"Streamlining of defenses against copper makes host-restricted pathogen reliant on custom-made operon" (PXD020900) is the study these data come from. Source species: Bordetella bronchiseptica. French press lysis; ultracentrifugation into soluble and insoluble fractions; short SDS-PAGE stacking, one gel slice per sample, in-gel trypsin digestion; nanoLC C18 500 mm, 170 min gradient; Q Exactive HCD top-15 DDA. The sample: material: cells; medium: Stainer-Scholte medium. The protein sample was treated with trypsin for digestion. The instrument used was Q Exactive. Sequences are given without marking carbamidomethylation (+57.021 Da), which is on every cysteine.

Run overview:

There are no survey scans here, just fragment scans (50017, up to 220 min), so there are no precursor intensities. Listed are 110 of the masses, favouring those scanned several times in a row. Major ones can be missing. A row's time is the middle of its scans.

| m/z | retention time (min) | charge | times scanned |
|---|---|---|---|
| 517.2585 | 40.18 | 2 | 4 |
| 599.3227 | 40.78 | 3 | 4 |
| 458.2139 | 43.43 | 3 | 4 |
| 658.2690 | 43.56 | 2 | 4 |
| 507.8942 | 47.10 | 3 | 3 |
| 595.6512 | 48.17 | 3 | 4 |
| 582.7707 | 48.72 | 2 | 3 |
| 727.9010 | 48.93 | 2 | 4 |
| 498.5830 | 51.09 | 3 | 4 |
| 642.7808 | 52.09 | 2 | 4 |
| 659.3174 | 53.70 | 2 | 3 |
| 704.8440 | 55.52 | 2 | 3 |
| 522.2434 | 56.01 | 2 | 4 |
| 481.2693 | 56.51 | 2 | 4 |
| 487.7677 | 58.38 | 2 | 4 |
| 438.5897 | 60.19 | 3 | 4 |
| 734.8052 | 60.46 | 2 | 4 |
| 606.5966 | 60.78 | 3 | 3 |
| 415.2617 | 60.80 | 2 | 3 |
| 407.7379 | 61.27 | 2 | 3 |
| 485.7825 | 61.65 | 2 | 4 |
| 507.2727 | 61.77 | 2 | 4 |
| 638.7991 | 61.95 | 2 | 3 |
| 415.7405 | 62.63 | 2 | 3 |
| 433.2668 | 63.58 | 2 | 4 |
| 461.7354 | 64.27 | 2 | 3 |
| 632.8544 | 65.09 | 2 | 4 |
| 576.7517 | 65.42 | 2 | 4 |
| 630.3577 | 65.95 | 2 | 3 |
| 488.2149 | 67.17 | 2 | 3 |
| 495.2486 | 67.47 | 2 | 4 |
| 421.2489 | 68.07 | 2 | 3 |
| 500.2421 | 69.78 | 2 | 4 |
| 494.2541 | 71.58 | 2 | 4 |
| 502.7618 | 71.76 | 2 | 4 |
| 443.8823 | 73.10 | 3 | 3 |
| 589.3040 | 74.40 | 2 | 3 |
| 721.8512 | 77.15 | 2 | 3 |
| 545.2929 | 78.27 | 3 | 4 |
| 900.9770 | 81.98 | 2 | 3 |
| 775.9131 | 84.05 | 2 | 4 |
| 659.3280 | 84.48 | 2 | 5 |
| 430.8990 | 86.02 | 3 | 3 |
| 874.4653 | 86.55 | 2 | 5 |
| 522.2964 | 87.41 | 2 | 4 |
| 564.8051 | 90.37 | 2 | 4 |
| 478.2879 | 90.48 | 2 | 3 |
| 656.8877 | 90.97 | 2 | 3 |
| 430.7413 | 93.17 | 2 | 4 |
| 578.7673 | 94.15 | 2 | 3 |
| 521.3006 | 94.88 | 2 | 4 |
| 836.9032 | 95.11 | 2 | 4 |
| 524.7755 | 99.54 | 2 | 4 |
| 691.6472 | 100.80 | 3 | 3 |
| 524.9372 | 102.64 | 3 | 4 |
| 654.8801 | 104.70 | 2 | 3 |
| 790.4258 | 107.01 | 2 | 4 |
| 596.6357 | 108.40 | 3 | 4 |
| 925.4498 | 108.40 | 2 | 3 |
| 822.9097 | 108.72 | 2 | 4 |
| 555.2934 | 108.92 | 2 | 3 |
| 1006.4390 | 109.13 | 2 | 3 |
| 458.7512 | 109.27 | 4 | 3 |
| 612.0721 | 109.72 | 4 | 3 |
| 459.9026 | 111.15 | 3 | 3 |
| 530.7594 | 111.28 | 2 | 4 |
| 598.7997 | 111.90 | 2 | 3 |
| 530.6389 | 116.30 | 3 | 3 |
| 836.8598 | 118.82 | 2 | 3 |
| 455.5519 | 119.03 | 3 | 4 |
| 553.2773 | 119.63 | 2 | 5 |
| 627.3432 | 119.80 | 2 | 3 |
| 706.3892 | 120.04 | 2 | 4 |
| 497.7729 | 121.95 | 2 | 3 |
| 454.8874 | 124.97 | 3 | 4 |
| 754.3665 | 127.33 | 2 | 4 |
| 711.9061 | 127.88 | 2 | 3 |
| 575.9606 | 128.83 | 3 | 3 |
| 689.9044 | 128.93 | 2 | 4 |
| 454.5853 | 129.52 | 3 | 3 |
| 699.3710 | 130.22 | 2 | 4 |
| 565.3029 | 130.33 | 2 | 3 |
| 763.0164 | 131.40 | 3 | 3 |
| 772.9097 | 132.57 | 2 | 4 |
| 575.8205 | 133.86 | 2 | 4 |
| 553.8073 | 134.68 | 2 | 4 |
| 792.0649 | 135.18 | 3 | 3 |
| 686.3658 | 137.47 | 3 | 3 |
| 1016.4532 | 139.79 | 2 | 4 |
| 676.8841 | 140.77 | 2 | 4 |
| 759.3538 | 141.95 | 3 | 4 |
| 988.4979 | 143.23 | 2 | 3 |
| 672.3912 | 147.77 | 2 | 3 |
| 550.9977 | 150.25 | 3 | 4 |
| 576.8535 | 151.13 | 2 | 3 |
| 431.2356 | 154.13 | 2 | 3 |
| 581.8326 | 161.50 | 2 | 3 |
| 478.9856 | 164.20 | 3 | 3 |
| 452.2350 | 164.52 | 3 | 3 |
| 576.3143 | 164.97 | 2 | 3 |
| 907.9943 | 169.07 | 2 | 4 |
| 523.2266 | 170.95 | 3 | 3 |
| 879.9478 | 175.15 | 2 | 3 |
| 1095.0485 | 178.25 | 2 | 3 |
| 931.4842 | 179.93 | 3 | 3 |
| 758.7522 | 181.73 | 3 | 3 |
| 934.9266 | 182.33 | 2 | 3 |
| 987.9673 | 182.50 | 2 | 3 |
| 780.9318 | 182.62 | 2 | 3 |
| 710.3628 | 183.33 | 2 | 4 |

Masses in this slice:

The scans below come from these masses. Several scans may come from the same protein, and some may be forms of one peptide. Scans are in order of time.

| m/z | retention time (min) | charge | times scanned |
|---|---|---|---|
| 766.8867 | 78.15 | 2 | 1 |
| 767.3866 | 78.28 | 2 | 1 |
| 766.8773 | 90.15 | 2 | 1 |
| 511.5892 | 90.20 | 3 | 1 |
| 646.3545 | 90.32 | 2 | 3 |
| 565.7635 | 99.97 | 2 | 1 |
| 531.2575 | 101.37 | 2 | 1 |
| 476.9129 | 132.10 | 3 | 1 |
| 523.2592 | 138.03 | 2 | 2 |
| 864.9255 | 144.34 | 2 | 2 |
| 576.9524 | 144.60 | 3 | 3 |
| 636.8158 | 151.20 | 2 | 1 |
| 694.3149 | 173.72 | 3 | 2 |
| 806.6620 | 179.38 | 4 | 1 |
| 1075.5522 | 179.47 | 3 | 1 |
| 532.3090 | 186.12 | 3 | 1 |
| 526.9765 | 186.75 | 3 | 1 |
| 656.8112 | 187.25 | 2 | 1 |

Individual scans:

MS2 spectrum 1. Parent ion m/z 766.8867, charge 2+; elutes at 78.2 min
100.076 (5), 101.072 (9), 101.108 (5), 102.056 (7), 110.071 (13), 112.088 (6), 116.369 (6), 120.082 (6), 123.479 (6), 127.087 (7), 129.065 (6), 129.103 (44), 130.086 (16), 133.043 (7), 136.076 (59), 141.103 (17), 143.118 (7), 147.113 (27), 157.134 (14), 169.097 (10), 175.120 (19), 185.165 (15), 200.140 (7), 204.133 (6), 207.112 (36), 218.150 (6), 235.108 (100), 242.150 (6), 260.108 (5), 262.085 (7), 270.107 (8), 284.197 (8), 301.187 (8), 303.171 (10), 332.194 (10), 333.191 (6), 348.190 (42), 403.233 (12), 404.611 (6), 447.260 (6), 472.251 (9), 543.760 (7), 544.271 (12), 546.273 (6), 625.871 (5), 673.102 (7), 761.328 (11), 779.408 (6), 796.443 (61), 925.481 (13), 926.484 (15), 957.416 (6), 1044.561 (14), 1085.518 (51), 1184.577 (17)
Peptide call: YALVCEPARPNGGK via the M+1 peak, probability 99%
Source protein: Peptidase (BB4599, A0A0H3LZV5)
Marked peaks:
  101.108 imm K
  102.056 imm E
  112.088 imm R-NH3
  129.103 y1-H2O
  130.086 y1-NH3
  133.043 imm C(cam)
  136.076 imm Y
  141.103 PA-CO internal
  147.113 y1
  169.097 PA internal
  204.133 y2
  207.112 a2
  235.108 b2
  260.108 VC internal
  284.197 ALV internal
  348.190 b3
  447.260 b4
  472.251 y5
  779.408 y8-NH3
  796.443 y8
  925.481 y9
  926.484 y9 iso1
  1085.518 y10
  1184.577 y11

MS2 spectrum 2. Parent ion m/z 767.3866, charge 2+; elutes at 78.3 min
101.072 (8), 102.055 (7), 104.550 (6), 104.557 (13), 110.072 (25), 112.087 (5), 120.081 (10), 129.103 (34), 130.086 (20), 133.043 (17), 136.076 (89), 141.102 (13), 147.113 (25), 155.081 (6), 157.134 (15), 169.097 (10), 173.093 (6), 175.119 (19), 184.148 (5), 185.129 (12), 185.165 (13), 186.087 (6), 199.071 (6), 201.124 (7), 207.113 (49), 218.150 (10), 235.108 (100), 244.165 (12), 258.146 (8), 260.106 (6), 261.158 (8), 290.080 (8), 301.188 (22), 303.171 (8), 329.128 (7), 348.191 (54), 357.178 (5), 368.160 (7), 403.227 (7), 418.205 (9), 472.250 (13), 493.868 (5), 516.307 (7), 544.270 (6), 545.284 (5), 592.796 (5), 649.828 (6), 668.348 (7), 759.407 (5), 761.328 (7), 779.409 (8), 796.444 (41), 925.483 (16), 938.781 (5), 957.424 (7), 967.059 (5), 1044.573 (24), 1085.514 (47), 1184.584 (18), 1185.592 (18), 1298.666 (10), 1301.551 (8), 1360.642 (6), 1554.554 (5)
Peptide call: YALVCEPARPNGGK via the M+2 peak, probability 99%
Source protein: Peptidase (BB4599, A0A0H3LZV5)
Marked peaks:
  102.055 imm E
  112.087 imm R-NH3
  129.103 y1-H2O
  130.086 y1-NH3
  133.043 imm C(cam)
  136.076 imm Y
  141.102 PA-CO internal
  147.113 y1
  157.134 AL-CO internal
  169.097 PA internal
  185.129 AL internal
  207.113 a2
  235.108 b2
  260.106 VC internal
  261.158 y3
  290.080 CE internal
  348.191 b3
  472.250 y5
  592.796 y11++
  779.409 y8-NH3
  796.444 y8
  925.483 y9
  1085.514 y10
  1184.584 y11
  1185.592 y11 iso1

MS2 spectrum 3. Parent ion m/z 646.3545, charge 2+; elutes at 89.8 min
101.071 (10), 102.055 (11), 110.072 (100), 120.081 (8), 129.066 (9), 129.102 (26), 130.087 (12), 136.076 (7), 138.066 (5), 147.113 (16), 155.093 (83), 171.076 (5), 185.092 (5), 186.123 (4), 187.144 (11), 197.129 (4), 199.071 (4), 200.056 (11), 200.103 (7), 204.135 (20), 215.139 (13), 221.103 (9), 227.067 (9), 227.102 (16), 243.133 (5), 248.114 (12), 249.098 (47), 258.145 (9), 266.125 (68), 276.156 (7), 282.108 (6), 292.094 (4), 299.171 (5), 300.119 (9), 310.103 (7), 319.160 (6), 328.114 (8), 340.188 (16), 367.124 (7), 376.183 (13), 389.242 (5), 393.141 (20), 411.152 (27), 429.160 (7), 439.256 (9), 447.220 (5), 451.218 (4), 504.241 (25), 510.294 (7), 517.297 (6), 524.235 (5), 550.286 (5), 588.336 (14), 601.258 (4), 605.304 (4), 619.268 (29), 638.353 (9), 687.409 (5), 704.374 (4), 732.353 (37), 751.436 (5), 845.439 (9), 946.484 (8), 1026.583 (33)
Peptide call: HQPEIVAQLEK, probability 99%
Source protein: N-acetyl-gamma-glutamyl-phosphate reductase (argC, Q7WFC5)
Marked peaks:
  101.071 imm Q
  102.055 imm E
  110.072 imm H
  129.102 y1-H2O
  130.087 y1-NH3
  147.113 y1
  248.114 b2-H2O
  249.098 b2-NH3
  258.145 y2-H2O
  266.125 b2
  276.156 y2
  299.171 VAQ internal
  340.188 PEI internal
  389.242 y3
  439.256 PEIV internal
  510.294 PEIVA internal
  517.297 y4
  588.336 y5
  605.304 b5
  638.353 PEIVAQ internal
  687.409 y6
  704.374 b6
  1026.583 y9

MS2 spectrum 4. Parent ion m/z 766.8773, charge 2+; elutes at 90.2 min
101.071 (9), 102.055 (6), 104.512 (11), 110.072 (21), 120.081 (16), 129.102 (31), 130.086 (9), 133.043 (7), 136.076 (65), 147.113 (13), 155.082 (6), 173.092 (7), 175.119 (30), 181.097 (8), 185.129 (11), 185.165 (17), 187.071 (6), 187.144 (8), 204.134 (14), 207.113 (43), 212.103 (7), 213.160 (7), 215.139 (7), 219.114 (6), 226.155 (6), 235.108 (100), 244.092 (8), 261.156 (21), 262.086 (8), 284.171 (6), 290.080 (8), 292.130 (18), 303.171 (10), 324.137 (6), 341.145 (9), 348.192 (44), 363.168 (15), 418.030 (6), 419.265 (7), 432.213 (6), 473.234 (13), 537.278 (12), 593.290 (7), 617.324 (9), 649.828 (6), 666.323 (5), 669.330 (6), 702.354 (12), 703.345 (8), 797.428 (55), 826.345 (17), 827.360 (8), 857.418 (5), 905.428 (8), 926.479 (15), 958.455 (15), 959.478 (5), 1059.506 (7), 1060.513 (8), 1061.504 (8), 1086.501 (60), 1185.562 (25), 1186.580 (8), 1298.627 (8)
Peptide call: YALVCEPARPN(deam)GGK, probability 95%
Source protein: Peptidase (BB4599, A0A0H3LZV5)
Marked peaks:
  102.055 imm E
  129.102 y1-H2O
  130.086 y1-NH3
  133.043 imm C(cam)
  136.076 imm Y
  147.113 y1
  185.129 AL internal
  185.165 LV-CO internal
  204.134 y2
  207.113 a2
  213.160 LV internal
  235.108 b2
  261.156 y3
  262.086 CE-CO internal
  290.080 CE internal
  348.192 b3
  473.234 y5
  537.278 PARPN(deam) internal
  593.290 y11++
  649.828 y12++
  797.428 y8
  926.479 y9
  1060.513 b9
  1086.501 y10
  1185.562 y11

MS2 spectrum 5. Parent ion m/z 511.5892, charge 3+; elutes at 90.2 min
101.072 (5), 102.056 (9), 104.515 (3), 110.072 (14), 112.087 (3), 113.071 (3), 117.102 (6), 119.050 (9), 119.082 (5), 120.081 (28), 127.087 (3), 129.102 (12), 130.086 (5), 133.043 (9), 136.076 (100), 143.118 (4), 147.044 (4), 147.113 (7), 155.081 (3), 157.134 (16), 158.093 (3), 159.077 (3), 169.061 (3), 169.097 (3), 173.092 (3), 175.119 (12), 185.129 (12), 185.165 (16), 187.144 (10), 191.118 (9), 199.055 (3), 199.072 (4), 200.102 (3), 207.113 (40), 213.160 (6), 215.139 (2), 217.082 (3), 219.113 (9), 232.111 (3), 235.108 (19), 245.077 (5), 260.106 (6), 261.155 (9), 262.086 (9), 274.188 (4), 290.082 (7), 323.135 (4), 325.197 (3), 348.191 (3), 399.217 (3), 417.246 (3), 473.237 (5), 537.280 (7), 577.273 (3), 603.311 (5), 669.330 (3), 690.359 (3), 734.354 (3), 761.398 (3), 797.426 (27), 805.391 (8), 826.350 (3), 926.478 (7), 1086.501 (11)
Same neutral mass as scan 4, at another charge and at about the same time. Shared peaks include scan 4's b2, b3, y1, y3, y5, y8, y9 and y10.
Peptide call: YALVCEPARPN(deam)GGK, probability 95%
Source protein: Peptidase (BB4599, A0A0H3LZV5)
Marked peaks:
  102.056 imm E
  112.087 imm R-NH3
  129.102 y1-H2O
  130.086 y1-NH3
  133.043 imm C(cam)
  136.076 imm Y
  147.113 y1
  157.134 AL-CO internal
  169.097 PA internal
  185.129 AL internal
  185.165 LV-CO internal
  207.113 a2
  213.160 LV internal
  232.111 VC-CO internal
  235.108 b2
  260.106 VC internal
  261.155 y3
  262.086 CE-CO internal
  290.082 CE internal
  325.197 PAR internal
  348.191 b3
  399.217 y8++
  473.237 y5
  537.280 PARPN(deam) internal
  797.426 y8
  926.478 y9
  1086.501 y10

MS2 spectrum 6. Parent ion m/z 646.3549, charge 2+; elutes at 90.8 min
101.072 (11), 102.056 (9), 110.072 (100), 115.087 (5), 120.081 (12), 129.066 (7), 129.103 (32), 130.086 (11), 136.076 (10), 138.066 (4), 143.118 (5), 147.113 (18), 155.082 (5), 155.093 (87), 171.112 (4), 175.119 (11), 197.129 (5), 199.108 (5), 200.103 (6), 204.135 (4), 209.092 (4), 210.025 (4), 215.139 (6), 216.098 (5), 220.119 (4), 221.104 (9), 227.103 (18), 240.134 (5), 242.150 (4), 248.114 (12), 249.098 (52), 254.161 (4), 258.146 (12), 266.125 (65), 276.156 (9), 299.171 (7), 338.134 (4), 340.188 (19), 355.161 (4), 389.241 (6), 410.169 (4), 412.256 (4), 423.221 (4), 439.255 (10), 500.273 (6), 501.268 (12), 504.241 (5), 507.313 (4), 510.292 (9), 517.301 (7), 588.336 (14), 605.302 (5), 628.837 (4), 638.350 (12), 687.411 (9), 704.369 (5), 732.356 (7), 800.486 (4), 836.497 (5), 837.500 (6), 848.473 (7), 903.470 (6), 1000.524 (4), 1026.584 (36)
The same precursor as scan 3. The peaks in common include scan 3's b6, y1, y2, y3, y4, y5, y6 and y9.
Peptide call: HQPEIVAQLEK, probability 99%
Source protein: N-acetyl-gamma-glutamyl-phosphate reductase (argC, Q7WFC5)
Marked peaks:
  101.072 imm Q
  102.056 imm E
  110.072 imm H
  129.103 y1-H2O
  130.086 y1-NH3
  143.118 VA-CO internal
  147.113 y1
  171.112 VA internal
  199.108 PE-CO internal
  200.103 AQ internal
  209.092 PE-H2O internal
  227.103 PE internal
  242.150 QL internal
  248.114 b2-H2O
  249.098 b2-NH3
  258.146 y2-H2O
  266.125 b2
  276.156 y2
  299.171 VAQ internal
  340.188 PEI internal
  355.161 QPE internal
  389.241 y3
  412.256 IVAQ internal
  439.255 PEIV internal
  500.273 y4-NH3
  510.292 PEIVA internal
  517.301 y4
  588.336 y5
  605.302 b5
  638.350 PEIVAQ internal
  687.411 y6
  704.369 b6
  800.486 y7
  903.470 b8
  1026.584 y9

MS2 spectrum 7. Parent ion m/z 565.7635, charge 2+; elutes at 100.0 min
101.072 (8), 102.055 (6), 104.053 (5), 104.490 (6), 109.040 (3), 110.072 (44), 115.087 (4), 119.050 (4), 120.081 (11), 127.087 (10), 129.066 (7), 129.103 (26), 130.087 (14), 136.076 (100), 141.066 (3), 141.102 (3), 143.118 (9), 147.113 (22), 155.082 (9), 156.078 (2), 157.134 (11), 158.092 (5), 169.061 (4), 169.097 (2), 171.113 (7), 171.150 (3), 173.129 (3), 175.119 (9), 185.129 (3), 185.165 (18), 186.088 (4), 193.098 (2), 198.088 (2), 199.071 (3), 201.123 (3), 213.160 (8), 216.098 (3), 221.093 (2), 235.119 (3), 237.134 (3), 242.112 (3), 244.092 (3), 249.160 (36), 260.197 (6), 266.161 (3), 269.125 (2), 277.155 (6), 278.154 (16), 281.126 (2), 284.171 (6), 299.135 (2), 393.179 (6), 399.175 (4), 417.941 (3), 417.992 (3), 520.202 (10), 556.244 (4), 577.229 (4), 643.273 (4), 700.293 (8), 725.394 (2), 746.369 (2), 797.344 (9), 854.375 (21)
Peptide call: LYGPGSYDMK, probability 99%
Source protein: Peptidase (BB4599, A0A0H3LZV5)
Marked peaks:
  104.053 imm M
  127.087 GP-CO internal
  129.103 y1-H2O
  130.087 y1-NH3
  136.076 imm Y
  147.113 y1
  155.082 GP internal
  193.098 YG-CO internal
  221.093 YG internal
  242.112 PGS internal
  249.160 a2
  277.155 b2
  278.154 y2
  299.135 GPGS internal
  393.179 y3
  399.175 y7++
  520.202 PGSYD internal
  556.244 y4
  643.273 y5
  700.293 y6
  797.344 y7
  854.375 y8

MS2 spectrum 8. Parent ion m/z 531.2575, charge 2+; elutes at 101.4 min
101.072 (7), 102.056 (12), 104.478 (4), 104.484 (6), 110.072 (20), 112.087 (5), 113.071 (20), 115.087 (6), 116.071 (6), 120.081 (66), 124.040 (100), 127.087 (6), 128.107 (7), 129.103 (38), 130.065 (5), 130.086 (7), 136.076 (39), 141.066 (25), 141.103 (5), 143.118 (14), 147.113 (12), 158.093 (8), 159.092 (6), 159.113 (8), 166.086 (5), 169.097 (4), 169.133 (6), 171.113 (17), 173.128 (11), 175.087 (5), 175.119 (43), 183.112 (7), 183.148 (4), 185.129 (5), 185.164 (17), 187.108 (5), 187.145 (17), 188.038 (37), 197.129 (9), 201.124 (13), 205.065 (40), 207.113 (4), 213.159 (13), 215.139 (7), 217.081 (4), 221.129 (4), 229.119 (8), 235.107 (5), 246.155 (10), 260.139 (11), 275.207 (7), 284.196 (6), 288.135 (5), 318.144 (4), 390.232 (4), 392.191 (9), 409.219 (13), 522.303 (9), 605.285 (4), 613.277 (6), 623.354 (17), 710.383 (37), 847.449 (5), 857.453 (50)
Peptide call: GM(ox)FSTLYAR, probability 99%
Source protein: N-acetyl-gamma-glutamyl-phosphate reductase (argC, Q7WFC5)
Marked peaks:
  112.087 imm R-NH3
  120.081 imm F
  136.076 imm Y
  141.066 b2-CH4SO
  158.093 y1-NH3
  175.119 y1
  205.065 b2
  246.155 y2
  288.135 b3-CH4SO
  392.191 y3-NH3
  409.219 y3
  522.303 y4
  623.354 y5
  710.383 y6
  857.453 y7

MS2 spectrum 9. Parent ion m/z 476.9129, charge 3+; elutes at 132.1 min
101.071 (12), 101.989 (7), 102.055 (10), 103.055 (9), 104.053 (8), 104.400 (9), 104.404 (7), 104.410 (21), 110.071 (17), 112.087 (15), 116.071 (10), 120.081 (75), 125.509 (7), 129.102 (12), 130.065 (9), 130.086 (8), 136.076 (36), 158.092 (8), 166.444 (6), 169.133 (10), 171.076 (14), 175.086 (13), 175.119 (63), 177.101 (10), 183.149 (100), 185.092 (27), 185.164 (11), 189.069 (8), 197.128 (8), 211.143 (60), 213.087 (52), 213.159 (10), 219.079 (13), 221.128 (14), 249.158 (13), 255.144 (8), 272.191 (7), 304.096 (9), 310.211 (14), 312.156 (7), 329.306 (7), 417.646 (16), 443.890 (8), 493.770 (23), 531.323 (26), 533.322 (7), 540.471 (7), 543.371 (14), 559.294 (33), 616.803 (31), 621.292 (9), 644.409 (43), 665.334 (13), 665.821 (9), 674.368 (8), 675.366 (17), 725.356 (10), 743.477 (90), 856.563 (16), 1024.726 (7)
Peptide call: VPDMGAAEDVLRR, probability 99%
Source protein: Peptidase (BB4599, A0A0H3LZV5)
Marked peaks:
  102.055 imm E
  104.053 imm M
  112.087 imm R-NH3
  158.092 y1-NH3
  169.133 a2
  175.119 y1
  197.128 b2
  272.191 y4++
  312.156 b3
  443.890 y12+++
  493.770 y9++
  543.371 y4
  559.294 y10++
  616.803 y11++
  665.334 y12++

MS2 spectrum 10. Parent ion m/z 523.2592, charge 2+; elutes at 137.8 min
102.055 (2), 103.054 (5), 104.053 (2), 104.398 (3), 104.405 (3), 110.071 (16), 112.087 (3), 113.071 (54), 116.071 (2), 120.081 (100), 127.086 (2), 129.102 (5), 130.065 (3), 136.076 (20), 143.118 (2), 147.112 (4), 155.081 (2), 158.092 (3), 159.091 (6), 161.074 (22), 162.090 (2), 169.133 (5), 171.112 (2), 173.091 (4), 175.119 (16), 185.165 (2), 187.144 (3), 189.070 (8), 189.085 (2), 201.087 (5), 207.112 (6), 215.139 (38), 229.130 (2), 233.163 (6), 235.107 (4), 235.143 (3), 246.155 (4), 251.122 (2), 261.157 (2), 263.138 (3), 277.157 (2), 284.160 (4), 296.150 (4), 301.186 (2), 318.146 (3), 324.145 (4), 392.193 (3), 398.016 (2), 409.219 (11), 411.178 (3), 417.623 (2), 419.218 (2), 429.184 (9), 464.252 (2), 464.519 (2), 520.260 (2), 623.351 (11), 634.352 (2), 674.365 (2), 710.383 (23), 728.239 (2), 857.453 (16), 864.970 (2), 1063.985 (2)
Relative to scan 8, the neutral mass is about 16.00 Da lighter. Recurring here: scan 8's y1, y2, y3, y5, y6 and y7. Shifted by that mass: that scan's b2 to 189.070.
Peptide call: GMFSTLYAR, probability 99%
Source protein: N-acetyl-gamma-glutamyl-phosphate reductase (argC, Q7WFC5)
Marked peaks:
  104.053 imm M
  112.087 imm R-NH3
  120.081 imm F
  136.076 imm Y
  158.092 y1-NH3
  161.074 a2
  175.119 y1
  187.144 TL-CO internal
  189.070 b2
  207.112 FS-CO internal
  215.139 TL internal
  229.130 y2-NH3
  235.107 FS internal
  246.155 y2
  277.157 LY internal
  392.193 y3-NH3
  409.219 y3
  623.351 y5
  710.383 y6
  857.453 y7

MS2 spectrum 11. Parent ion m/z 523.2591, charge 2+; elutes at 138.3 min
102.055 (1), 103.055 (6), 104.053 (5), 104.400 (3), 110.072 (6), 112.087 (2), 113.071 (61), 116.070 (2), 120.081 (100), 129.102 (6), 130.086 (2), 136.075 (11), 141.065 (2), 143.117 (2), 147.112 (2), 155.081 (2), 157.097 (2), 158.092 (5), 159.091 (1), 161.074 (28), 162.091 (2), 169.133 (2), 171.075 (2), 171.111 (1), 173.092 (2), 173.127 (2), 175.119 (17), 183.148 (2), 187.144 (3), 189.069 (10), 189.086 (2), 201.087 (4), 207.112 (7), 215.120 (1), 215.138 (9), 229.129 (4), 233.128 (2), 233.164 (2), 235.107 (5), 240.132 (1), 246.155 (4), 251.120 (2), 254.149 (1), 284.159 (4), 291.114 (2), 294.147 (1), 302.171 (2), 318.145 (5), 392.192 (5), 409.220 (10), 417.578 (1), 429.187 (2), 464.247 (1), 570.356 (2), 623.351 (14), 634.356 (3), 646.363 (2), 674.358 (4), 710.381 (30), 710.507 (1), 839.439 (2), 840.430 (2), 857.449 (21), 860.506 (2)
The same precursor as scan 10. Shared peaks include that scan's b2, y1, y2, y3, y5, y6 and y7.
Peptide call: GMFSTLYAR, probability 99%
Source protein: N-acetyl-gamma-glutamyl-phosphate reductase (argC, Q7WFC5)
Marked peaks:
  104.053 imm M
  112.087 imm R-NH3
  120.081 imm F
  136.075 imm Y
  158.092 y1-NH3
  161.074 a2
  171.075 ST-H2O internal
  175.119 y1
  187.144 TL-CO internal
  189.069 b2
  189.086 ST internal
  207.112 FS-CO internal
  215.138 TL internal
  229.129 y2-NH3
  235.107 FS internal
  246.155 y2
  284.159 STL-H2O internal
  302.171 STL internal
  392.192 y3-NH3
  409.220 y3
  623.351 y5
  710.381 y6
  839.439 y7-H2O
  840.430 y7-NH3
  857.449 y7

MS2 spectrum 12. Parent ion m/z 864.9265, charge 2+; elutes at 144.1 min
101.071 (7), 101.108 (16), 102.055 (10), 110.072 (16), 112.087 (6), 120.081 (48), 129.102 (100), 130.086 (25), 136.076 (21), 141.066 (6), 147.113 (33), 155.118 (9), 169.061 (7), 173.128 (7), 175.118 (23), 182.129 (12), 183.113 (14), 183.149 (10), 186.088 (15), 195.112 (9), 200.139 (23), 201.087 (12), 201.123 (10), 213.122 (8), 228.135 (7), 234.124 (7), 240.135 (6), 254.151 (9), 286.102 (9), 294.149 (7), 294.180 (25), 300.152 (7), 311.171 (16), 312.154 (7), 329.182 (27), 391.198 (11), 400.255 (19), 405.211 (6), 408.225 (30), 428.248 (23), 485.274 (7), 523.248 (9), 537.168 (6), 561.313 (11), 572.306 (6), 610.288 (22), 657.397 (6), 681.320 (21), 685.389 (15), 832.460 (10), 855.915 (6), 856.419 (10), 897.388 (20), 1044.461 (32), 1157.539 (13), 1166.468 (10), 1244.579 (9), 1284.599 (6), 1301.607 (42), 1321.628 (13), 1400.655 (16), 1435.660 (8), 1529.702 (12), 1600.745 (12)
Peptide call: KAEVGSLFSEASDNFK, probability 99%
Source protein: N-acetyl-gamma-glutamyl-phosphate reductase (argC, Q7WFC5)
Marked peaks:
  101.108 a1
  102.055 imm E
  120.081 imm F
  129.102 y1-H2O
  130.086 y1-NH3
  147.113 y1
  173.128 SL-CO internal
  182.129 b2-H2O
  183.113 b2-NH3
  200.139 b2
  201.087 AE internal
  201.123 SL internal
  294.180 y2
  311.171 b3-H2O
  312.154 b3-NH3
  329.182 b3
  391.198 y3-NH3
  400.255 a4
  405.211 GSLF internal
  408.225 y3
  428.248 b4
  485.274 b5
  523.248 y4
  572.306 b6
  610.288 y5
  657.397 a7
  681.320 y6
  685.389 b7
  832.460 b8
  855.915 p-H2O++
  856.419 p-NH3++
  897.388 y8
  1044.461 y9
  1157.539 y10
  1244.579 y11
  1284.599 y12-NH3
  1301.607 y12
  1321.628 b13
  1400.655 y13
  1435.660 b14
  1529.702 y14
  1600.745 y15

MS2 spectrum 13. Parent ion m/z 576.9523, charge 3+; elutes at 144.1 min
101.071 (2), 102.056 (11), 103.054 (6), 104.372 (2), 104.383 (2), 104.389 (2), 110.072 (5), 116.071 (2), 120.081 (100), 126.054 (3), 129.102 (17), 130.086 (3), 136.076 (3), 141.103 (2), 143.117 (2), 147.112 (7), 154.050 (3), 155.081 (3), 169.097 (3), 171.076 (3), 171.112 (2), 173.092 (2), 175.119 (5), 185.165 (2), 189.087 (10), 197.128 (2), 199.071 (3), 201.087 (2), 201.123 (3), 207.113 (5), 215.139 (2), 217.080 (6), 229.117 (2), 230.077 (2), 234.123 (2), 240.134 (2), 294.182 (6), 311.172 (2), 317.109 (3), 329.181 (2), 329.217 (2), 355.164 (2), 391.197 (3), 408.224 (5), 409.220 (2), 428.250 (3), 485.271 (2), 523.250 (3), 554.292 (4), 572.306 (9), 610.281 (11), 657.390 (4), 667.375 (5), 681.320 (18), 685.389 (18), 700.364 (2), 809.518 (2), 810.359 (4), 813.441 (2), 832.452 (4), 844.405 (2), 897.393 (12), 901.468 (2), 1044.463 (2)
Same neutral mass as scan 12, at another charge and at about the same time. The peaks in common include that scan's y1, y2, y3, y4, y5, y6, y8 and y9.
Peptide call: KAEVGSLFSEASDNFK, probability 99%
Source protein: N-acetyl-gamma-glutamyl-phosphate reductase (argC, Q7WFC5)
Marked peaks:
  102.056 imm E
  120.081 imm F
  129.102 y1-H2O
  130.086 y1-NH3
  147.112 y1
  173.092 AE-CO internal
  189.087 SE-CO internal
  199.071 SE-H2O internal
  201.087 AE internal
  201.123 SL internal
  217.080 SE internal
  229.117 EV internal
  230.077 DN internal
  294.182 y2
  311.172 b3-H2O
  317.109 SDN internal
  329.181 b3
  391.197 y3-NH3
  408.224 y3
  428.250 b4
  485.271 b5
  523.250 y4
  554.292 b6-H2O
  572.306 b6
  610.281 y5
  657.390 a7
  667.375 b7-H2O
  681.320 y6
  685.389 b7
  810.359 y7
  832.452 b8
  897.393 y8
  901.468 b9-H2O
  1044.463 y9

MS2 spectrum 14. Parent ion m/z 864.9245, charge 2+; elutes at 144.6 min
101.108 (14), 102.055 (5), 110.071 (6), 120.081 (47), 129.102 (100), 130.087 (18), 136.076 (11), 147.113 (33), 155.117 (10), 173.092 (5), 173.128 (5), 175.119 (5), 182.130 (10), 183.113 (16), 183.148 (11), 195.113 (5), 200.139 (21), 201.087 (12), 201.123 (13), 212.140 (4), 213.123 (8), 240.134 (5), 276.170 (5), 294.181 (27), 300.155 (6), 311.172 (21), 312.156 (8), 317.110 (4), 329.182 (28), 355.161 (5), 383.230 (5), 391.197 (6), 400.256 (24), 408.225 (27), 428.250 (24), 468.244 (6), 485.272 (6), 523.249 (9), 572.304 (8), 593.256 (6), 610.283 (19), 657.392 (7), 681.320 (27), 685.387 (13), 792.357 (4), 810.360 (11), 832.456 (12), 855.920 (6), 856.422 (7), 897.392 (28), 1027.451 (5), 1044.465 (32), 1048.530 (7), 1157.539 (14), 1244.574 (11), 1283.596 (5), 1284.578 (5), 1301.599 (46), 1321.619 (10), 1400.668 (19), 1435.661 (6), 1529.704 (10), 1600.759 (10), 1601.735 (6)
The same neutral mass as scan 13, in a different charge state. Recurring here: that scan's y2, y3, y4, y5, y6, y7, y8 and y9.
Peptide call: KAEVGSLFSEASDNFK, probability 99%
Source protein: N-acetyl-gamma-glutamyl-phosphate reductase (argC, Q7WFC5)
Marked peaks:
  101.108 a1
  102.055 imm E
  120.081 imm F
  129.102 y1-H2O
  130.087 y1-NH3
  147.113 y1
  173.092 AE-CO internal
  173.128 SL-CO internal
  182.130 b2-H2O
  183.113 b2-NH3
  200.139 b2
  201.087 AE internal
  201.123 SL internal
  276.170 y2-H2O
  294.181 y2
  300.155 AEV internal
  311.172 b3-H2O
  312.156 b3-NH3
  317.110 SDN internal
  329.182 b3
  391.197 y3-NH3
  400.256 a4
  408.225 y3
  428.250 b4
  468.244 b5-NH3
  485.272 b5
  523.249 y4
  572.304 b6
  593.256 y5-NH3
  610.283 y5
  657.392 a7
  681.320 y6
  685.387 b7
  792.357 y7-H2O
  810.360 y7
  832.456 b8
  855.920 p-H2O++
  856.422 p-H2O++ iso1
  897.392 y8
  1044.465 y9
  1048.530 b10
  1157.539 y10
  1244.574 y11
  1283.596 y12-H2O
  1284.578 y12-NH3
  1301.599 y12
  1321.619 b13
  1400.668 y13
  1435.661 b14
  1529.704 y14
  1600.759 y15

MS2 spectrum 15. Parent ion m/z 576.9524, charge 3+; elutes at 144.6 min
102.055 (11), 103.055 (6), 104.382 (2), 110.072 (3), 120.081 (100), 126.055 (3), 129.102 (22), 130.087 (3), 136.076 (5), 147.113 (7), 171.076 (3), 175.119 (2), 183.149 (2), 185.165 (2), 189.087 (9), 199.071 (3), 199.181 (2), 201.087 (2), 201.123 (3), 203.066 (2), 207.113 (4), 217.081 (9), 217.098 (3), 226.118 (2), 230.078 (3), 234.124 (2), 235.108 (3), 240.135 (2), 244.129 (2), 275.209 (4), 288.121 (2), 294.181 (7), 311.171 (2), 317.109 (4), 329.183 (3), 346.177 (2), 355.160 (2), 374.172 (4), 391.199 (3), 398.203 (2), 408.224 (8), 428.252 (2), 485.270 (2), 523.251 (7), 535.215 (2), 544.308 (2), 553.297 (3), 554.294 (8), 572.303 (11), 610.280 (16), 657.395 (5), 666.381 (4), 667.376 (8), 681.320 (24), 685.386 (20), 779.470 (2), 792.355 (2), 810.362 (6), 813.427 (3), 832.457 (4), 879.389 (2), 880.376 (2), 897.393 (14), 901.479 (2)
The same precursor as scan 13. Recurring here: that scan's y1, y2, y3, y4, y5, y6, y7 and y8.
Peptide call: KAEVGSLFSEASDNFK, probability 99%
Source protein: N-acetyl-gamma-glutamyl-phosphate reductase (argC, Q7WFC5)
Marked peaks:
  102.055 imm E
  120.081 imm F
  129.102 y1-H2O
  130.087 y1-NH3
  147.113 y1
  189.087 SE-CO internal
  199.071 SE-H2O internal
  201.087 AE internal
  201.123 SL internal
  203.066 SD internal
  207.113 FS-CO internal
  217.081 SE internal
  217.098 FS-H2O internal
  226.118 VGS-H2O internal
  230.078 DN internal
  235.108 FS internal
  244.129 VGS internal
  288.121 SEA internal
  294.181 y2
  311.171 b3-H2O
  317.109 SDN internal
  329.183 b3
  391.199 y3-NH3
  408.224 y3
  428.252 b4
  485.270 b5
  523.251 y4
  544.308 a6
  554.294 b6-H2O
  572.303 b6
  610.280 y5
  657.395 a7
  667.376 b7-H2O
  681.320 y6
  685.386 b7
  792.355 y7-H2O
  810.362 y7
  832.457 b8
  879.389 y8-H2O
  897.393 y8
  901.479 b9-H2O

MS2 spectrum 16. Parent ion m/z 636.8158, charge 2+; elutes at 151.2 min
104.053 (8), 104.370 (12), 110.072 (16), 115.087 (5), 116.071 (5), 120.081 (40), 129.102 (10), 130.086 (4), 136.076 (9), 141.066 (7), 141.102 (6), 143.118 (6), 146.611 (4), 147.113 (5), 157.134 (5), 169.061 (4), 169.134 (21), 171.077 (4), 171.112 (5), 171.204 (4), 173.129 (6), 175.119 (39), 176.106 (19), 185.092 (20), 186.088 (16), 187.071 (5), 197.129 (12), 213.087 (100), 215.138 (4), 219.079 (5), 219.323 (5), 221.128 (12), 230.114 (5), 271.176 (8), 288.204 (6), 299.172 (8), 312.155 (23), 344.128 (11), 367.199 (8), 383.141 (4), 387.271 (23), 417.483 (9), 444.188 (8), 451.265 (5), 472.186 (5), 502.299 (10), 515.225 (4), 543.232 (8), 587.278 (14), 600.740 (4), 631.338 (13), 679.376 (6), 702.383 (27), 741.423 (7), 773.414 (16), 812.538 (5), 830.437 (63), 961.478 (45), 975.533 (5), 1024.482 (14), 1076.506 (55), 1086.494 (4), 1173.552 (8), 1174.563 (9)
Relative to scan 9, the neutral mass is about 156.10 Da lighter. Recurring here: scan 9's b2, b3 and y1. Shifted by that mass, divided by the ion's charge: that scan's y4 to 387.271 (y3 here), y12++ to 587.278 (y11++ here).
Peptide call: VPDMGAAEDVLR, probability 99%
Source protein: Peptidase (BB4599, A0A0H3LZV5)
Marked peaks:
  104.053 imm M
  169.134 a2
  175.119 y1
  185.092 PD-CO internal
  197.129 b2
  213.087 PD internal
  271.176 y2-NH3
  288.204 y2
  312.155 b3
  344.128 PDM internal
  387.271 y3
  472.186 PDMGA internal
  502.299 y4
  587.278 y11++
  631.338 y5
  702.383 y6
  773.414 y7
  830.437 y8
  961.478 y9
  1076.506 y10
  1173.552 y11
  1174.563 y11 iso1

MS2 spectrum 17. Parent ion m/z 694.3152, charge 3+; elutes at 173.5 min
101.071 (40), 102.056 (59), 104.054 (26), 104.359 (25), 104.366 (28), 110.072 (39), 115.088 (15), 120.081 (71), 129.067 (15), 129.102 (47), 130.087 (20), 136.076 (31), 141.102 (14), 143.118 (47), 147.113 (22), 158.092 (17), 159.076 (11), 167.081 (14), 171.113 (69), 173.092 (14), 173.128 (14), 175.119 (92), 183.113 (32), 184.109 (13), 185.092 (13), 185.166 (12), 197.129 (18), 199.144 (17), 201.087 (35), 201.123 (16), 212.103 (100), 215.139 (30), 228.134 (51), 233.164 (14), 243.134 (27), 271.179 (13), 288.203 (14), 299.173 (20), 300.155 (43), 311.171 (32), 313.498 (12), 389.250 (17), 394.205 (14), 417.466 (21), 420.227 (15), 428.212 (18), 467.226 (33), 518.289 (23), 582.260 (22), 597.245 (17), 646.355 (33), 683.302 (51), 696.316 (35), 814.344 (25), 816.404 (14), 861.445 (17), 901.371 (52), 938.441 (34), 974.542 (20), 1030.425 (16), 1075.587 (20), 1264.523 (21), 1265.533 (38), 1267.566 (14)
Peptide call: EMAHQVLELESMTDYER, probability 99%
Source protein: Peptidase (BB4599, A0A0H3LZV5)
Marked peaks:
  101.071 imm Q
  102.056 a1
  104.054 imm M
  110.072 imm H
  136.076 imm Y
  158.092 y1-NH3
  175.119 y1
  467.226 y3
  582.260 y4
  597.245 b5
  683.302 y5
  696.316 b6
  814.344 y6
  901.371 y7
  938.441 b8
  1030.425 y8

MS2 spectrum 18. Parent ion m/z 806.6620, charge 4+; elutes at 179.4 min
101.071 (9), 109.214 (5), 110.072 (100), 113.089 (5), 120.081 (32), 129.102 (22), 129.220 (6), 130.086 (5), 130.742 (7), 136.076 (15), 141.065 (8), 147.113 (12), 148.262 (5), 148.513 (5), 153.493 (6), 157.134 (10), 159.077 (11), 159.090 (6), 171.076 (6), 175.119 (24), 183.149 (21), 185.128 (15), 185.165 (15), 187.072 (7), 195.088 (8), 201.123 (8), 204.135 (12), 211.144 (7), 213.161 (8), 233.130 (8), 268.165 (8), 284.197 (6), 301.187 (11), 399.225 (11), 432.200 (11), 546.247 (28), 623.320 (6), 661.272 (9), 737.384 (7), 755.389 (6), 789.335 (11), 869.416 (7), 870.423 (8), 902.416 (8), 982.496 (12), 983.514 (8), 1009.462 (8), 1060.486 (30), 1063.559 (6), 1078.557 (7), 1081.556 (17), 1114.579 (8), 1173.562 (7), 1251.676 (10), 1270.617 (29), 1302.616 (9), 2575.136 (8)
Peptide call: ADGDTRPGVLVLGHLDTVHPIGTLQDNPCR, probability 90%
Source protein: Peptidase (BB4599, A0A0H3LZV5)
Marked peaks:
  101.071 imm Q
  110.072 imm H
  159.077 a2
  175.119 y1
  183.149 PI-CO internal
  185.165 VL-CO internal
  187.072 b2
  195.088 GH internal
  201.123 TV internal
  211.144 PI internal
  213.161 VL internal
  268.165 PIG internal
  432.200 y3
  546.247 y4
  661.272 y5
  789.335 y6
  869.416 b9
  902.416 y7
  982.496 b10
  1060.486 y9
  1063.559 b11-H2O
  1081.556 b11
  1173.562 y10
  1251.676 b13
  1270.617 y11

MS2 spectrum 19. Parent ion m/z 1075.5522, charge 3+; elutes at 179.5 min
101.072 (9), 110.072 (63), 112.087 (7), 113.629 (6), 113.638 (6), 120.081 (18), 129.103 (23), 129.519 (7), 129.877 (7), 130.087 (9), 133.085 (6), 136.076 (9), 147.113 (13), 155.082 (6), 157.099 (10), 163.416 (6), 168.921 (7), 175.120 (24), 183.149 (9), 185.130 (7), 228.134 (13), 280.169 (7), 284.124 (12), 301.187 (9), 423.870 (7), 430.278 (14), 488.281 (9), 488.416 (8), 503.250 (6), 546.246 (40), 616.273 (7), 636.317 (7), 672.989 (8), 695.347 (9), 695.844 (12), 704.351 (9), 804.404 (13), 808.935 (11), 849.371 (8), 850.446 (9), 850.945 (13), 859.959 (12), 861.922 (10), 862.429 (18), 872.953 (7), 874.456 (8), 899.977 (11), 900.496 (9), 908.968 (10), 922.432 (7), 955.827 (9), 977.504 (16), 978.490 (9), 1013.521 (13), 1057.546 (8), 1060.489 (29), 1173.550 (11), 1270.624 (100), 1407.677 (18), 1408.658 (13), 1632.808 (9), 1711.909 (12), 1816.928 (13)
Peptide call: ADGDTRPGVLVLGHLDTVHPIGTLQDNPCR via the M+1 peak, probability 90%
Source protein: Peptidase (BB4599, A0A0H3LZV5)
Marked peaks:
  101.072 imm Q
  110.072 imm H
  112.087 imm R-NH3
  129.103 GV-CO internal
  155.082 PG internal
  157.099 GV internal
  175.120 y1
  546.246 y4
  616.273 b6
  695.347 y12-H2O++
  695.844 y12-NH3++
  704.351 y12++
  804.404 y14++
  808.935 b16++
  850.446 b17-H2O++
  850.945 b17-NH3++
  861.922 y15++
  862.429 y15++ iso1
  899.977 b18-H2O++
  908.968 b18++
  977.504 b19++
  978.490 y17-NH3++
  1060.489 y9
  1173.550 y10
  1270.624 y11
  1407.677 y12
  1816.928 b18

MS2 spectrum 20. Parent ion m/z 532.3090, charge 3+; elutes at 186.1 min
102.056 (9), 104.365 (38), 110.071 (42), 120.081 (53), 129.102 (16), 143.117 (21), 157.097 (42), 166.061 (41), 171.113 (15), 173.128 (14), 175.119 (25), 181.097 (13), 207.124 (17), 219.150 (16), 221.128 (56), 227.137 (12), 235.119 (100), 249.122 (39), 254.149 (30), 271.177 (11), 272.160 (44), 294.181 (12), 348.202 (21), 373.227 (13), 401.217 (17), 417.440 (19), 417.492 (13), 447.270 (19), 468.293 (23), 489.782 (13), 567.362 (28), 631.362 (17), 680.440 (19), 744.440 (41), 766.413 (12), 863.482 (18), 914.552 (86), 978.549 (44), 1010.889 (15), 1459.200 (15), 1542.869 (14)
Peptide call: VGLTFVPHLVPM(ox)IR, probability 90%
Source protein: N-acetyl-gamma-glutamyl-phosphate reductase (argC, Q7WFC5)
Marked peaks:
  110.071 imm H
  120.081 imm F
  129.102 a2
  157.097 b2
  175.119 y1
  254.149 GLT-H2O internal
  271.177 y2-NH3
  272.160 GLT internal
  348.202 PHL internal
  447.270 VPHL internal
  468.293 y4-CH4SO
  489.782 y8++
  567.362 y5-CH4SO
  631.362 y5
  680.440 y6-CH4SO
  744.440 y6
  914.552 y8-CH4SO
  978.549 y8

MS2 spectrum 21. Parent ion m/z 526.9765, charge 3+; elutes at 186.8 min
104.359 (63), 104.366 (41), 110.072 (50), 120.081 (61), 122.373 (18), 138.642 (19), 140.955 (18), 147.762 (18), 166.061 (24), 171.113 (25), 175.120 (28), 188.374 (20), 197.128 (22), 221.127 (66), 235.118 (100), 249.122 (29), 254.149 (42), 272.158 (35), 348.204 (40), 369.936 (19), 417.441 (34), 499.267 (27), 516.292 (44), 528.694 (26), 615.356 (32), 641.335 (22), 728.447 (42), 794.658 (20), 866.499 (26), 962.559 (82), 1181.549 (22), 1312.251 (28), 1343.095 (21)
Compared with scan 20, the neutral mass is about 16.00 Da lighter. Shared peaks include that scan's y1. Moved by the same mass: scan 20's y5 to 615.356, y6 to 728.447, y8 to 962.559.
Peptide call: VGLTFVPHLVPMIR, probability 90%
Source protein: N-acetyl-gamma-glutamyl-phosphate reductase (argC, Q7WFC5)
Marked peaks:
  110.072 imm H
  120.081 imm F
  175.120 y1
  254.149 GLT-H2O internal
  272.158 GLT internal
  348.204 PHL internal
  499.267 y4-NH3
  516.292 y4
  615.356 y5
  728.447 y6
  962.559 y8

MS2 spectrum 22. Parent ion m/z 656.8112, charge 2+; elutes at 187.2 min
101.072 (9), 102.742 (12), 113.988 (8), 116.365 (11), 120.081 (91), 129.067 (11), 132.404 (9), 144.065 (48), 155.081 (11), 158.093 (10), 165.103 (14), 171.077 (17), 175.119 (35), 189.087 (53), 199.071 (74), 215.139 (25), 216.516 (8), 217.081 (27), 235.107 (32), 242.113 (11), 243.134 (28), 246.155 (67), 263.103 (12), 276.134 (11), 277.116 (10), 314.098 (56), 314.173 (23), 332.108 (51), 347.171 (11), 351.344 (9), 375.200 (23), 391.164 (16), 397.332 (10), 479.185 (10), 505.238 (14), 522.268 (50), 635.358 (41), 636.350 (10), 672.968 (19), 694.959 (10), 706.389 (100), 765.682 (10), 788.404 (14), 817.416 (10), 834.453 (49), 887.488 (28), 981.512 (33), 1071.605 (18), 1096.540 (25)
Peptide call: DTDFQALFEAR, probability 99%
Source protein: N-acetyl-gamma-glutamyl-phosphate reductase (argC, Q7WFC5)
Marked peaks:
  101.072 imm Q
  120.081 imm F
  158.093 y1-NH3
  175.119 y1
  189.087 a2
  199.071 b2-H2O
  217.081 b2
  235.107 DF-CO internal
  246.155 y2
  263.103 DF internal
  276.134 FQ internal
  277.116 FE internal
  314.098 b3-H2O
  332.108 b3
  347.171 FQA internal
  375.200 y3
  391.164 DFQ internal
  479.185 b4
  505.238 y4-NH3
  522.268 y4
  635.358 y5
  706.389 y6
  817.416 y7-NH3
  834.453 y7
  981.512 y8
  1096.540 y9

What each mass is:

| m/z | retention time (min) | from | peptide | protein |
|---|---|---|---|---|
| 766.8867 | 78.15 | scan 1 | YALVCEPARPNGGK via the M+1 peak | Peptidase (A0A0H3LZV5) |
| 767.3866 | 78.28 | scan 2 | YALVCEPARPNGGK via the M+2 peak | Peptidase (A0A0H3LZV5) |
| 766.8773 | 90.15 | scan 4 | YALVCEPARPN(deam)GGK | Peptidase (A0A0H3LZV5) |
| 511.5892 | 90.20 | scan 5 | YALVCEPARPN(deam)GGK | Peptidase (A0A0H3LZV5) |
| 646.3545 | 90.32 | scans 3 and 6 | HQPEIVAQLEK | argC |
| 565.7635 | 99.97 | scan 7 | LYGPGSYDMK | Peptidase (A0A0H3LZV5) |
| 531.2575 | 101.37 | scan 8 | GM(ox)FSTLYAR | argC |
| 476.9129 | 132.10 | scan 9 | VPDMGAAEDVLRR | Peptidase (A0A0H3LZV5) |
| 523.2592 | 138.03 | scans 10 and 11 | GMFSTLYAR | argC |
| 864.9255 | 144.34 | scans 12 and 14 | KAEVGSLFSEASDNFK | argC |
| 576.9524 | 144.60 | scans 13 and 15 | KAEVGSLFSEASDNFK | argC |
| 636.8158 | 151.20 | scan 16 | VPDMGAAEDVLR | Peptidase (A0A0H3LZV5) |
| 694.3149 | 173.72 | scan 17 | EMAHQVLELESMTDYER | Peptidase (A0A0H3LZV5) |
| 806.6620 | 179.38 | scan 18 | ADGDTRPGVLVLGHLDTVHPIGTLQDNPCR | Peptidase (A0A0H3LZV5) |
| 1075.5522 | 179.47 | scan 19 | ADGDTRPGVLVLGHLDTVHPIGTLQDNPCR via the M+1 peak | Peptidase (A0A0H3LZV5) |
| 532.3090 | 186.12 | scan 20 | VGLTFVPHLVPM(ox)IR | argC |
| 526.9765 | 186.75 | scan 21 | VGLTFVPHLVPMIR | argC |
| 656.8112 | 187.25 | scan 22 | DTDFQALFEAR | argC |

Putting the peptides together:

- Scans 1, 2, 4, 5, 7, 9, 16, 17, 18 and 19: 6 peptides of Peptidase (BB4599, A0A0H3LZV5). These scans cover residues 68-97, 103-112, 163-176, 211-227 and 257-269 of its 377 residues.
- Scans 3, 6, 8, 10, 11, 12, 13, 14, 15, 20, 21 and 22: 5 peptides of N-acetyl-gamma-glutamyl-phosphate reductase (argC, Q7WFC5). These scans cover residues 195-210, 219-229, 235-257 and 264-274 of its 354 residues.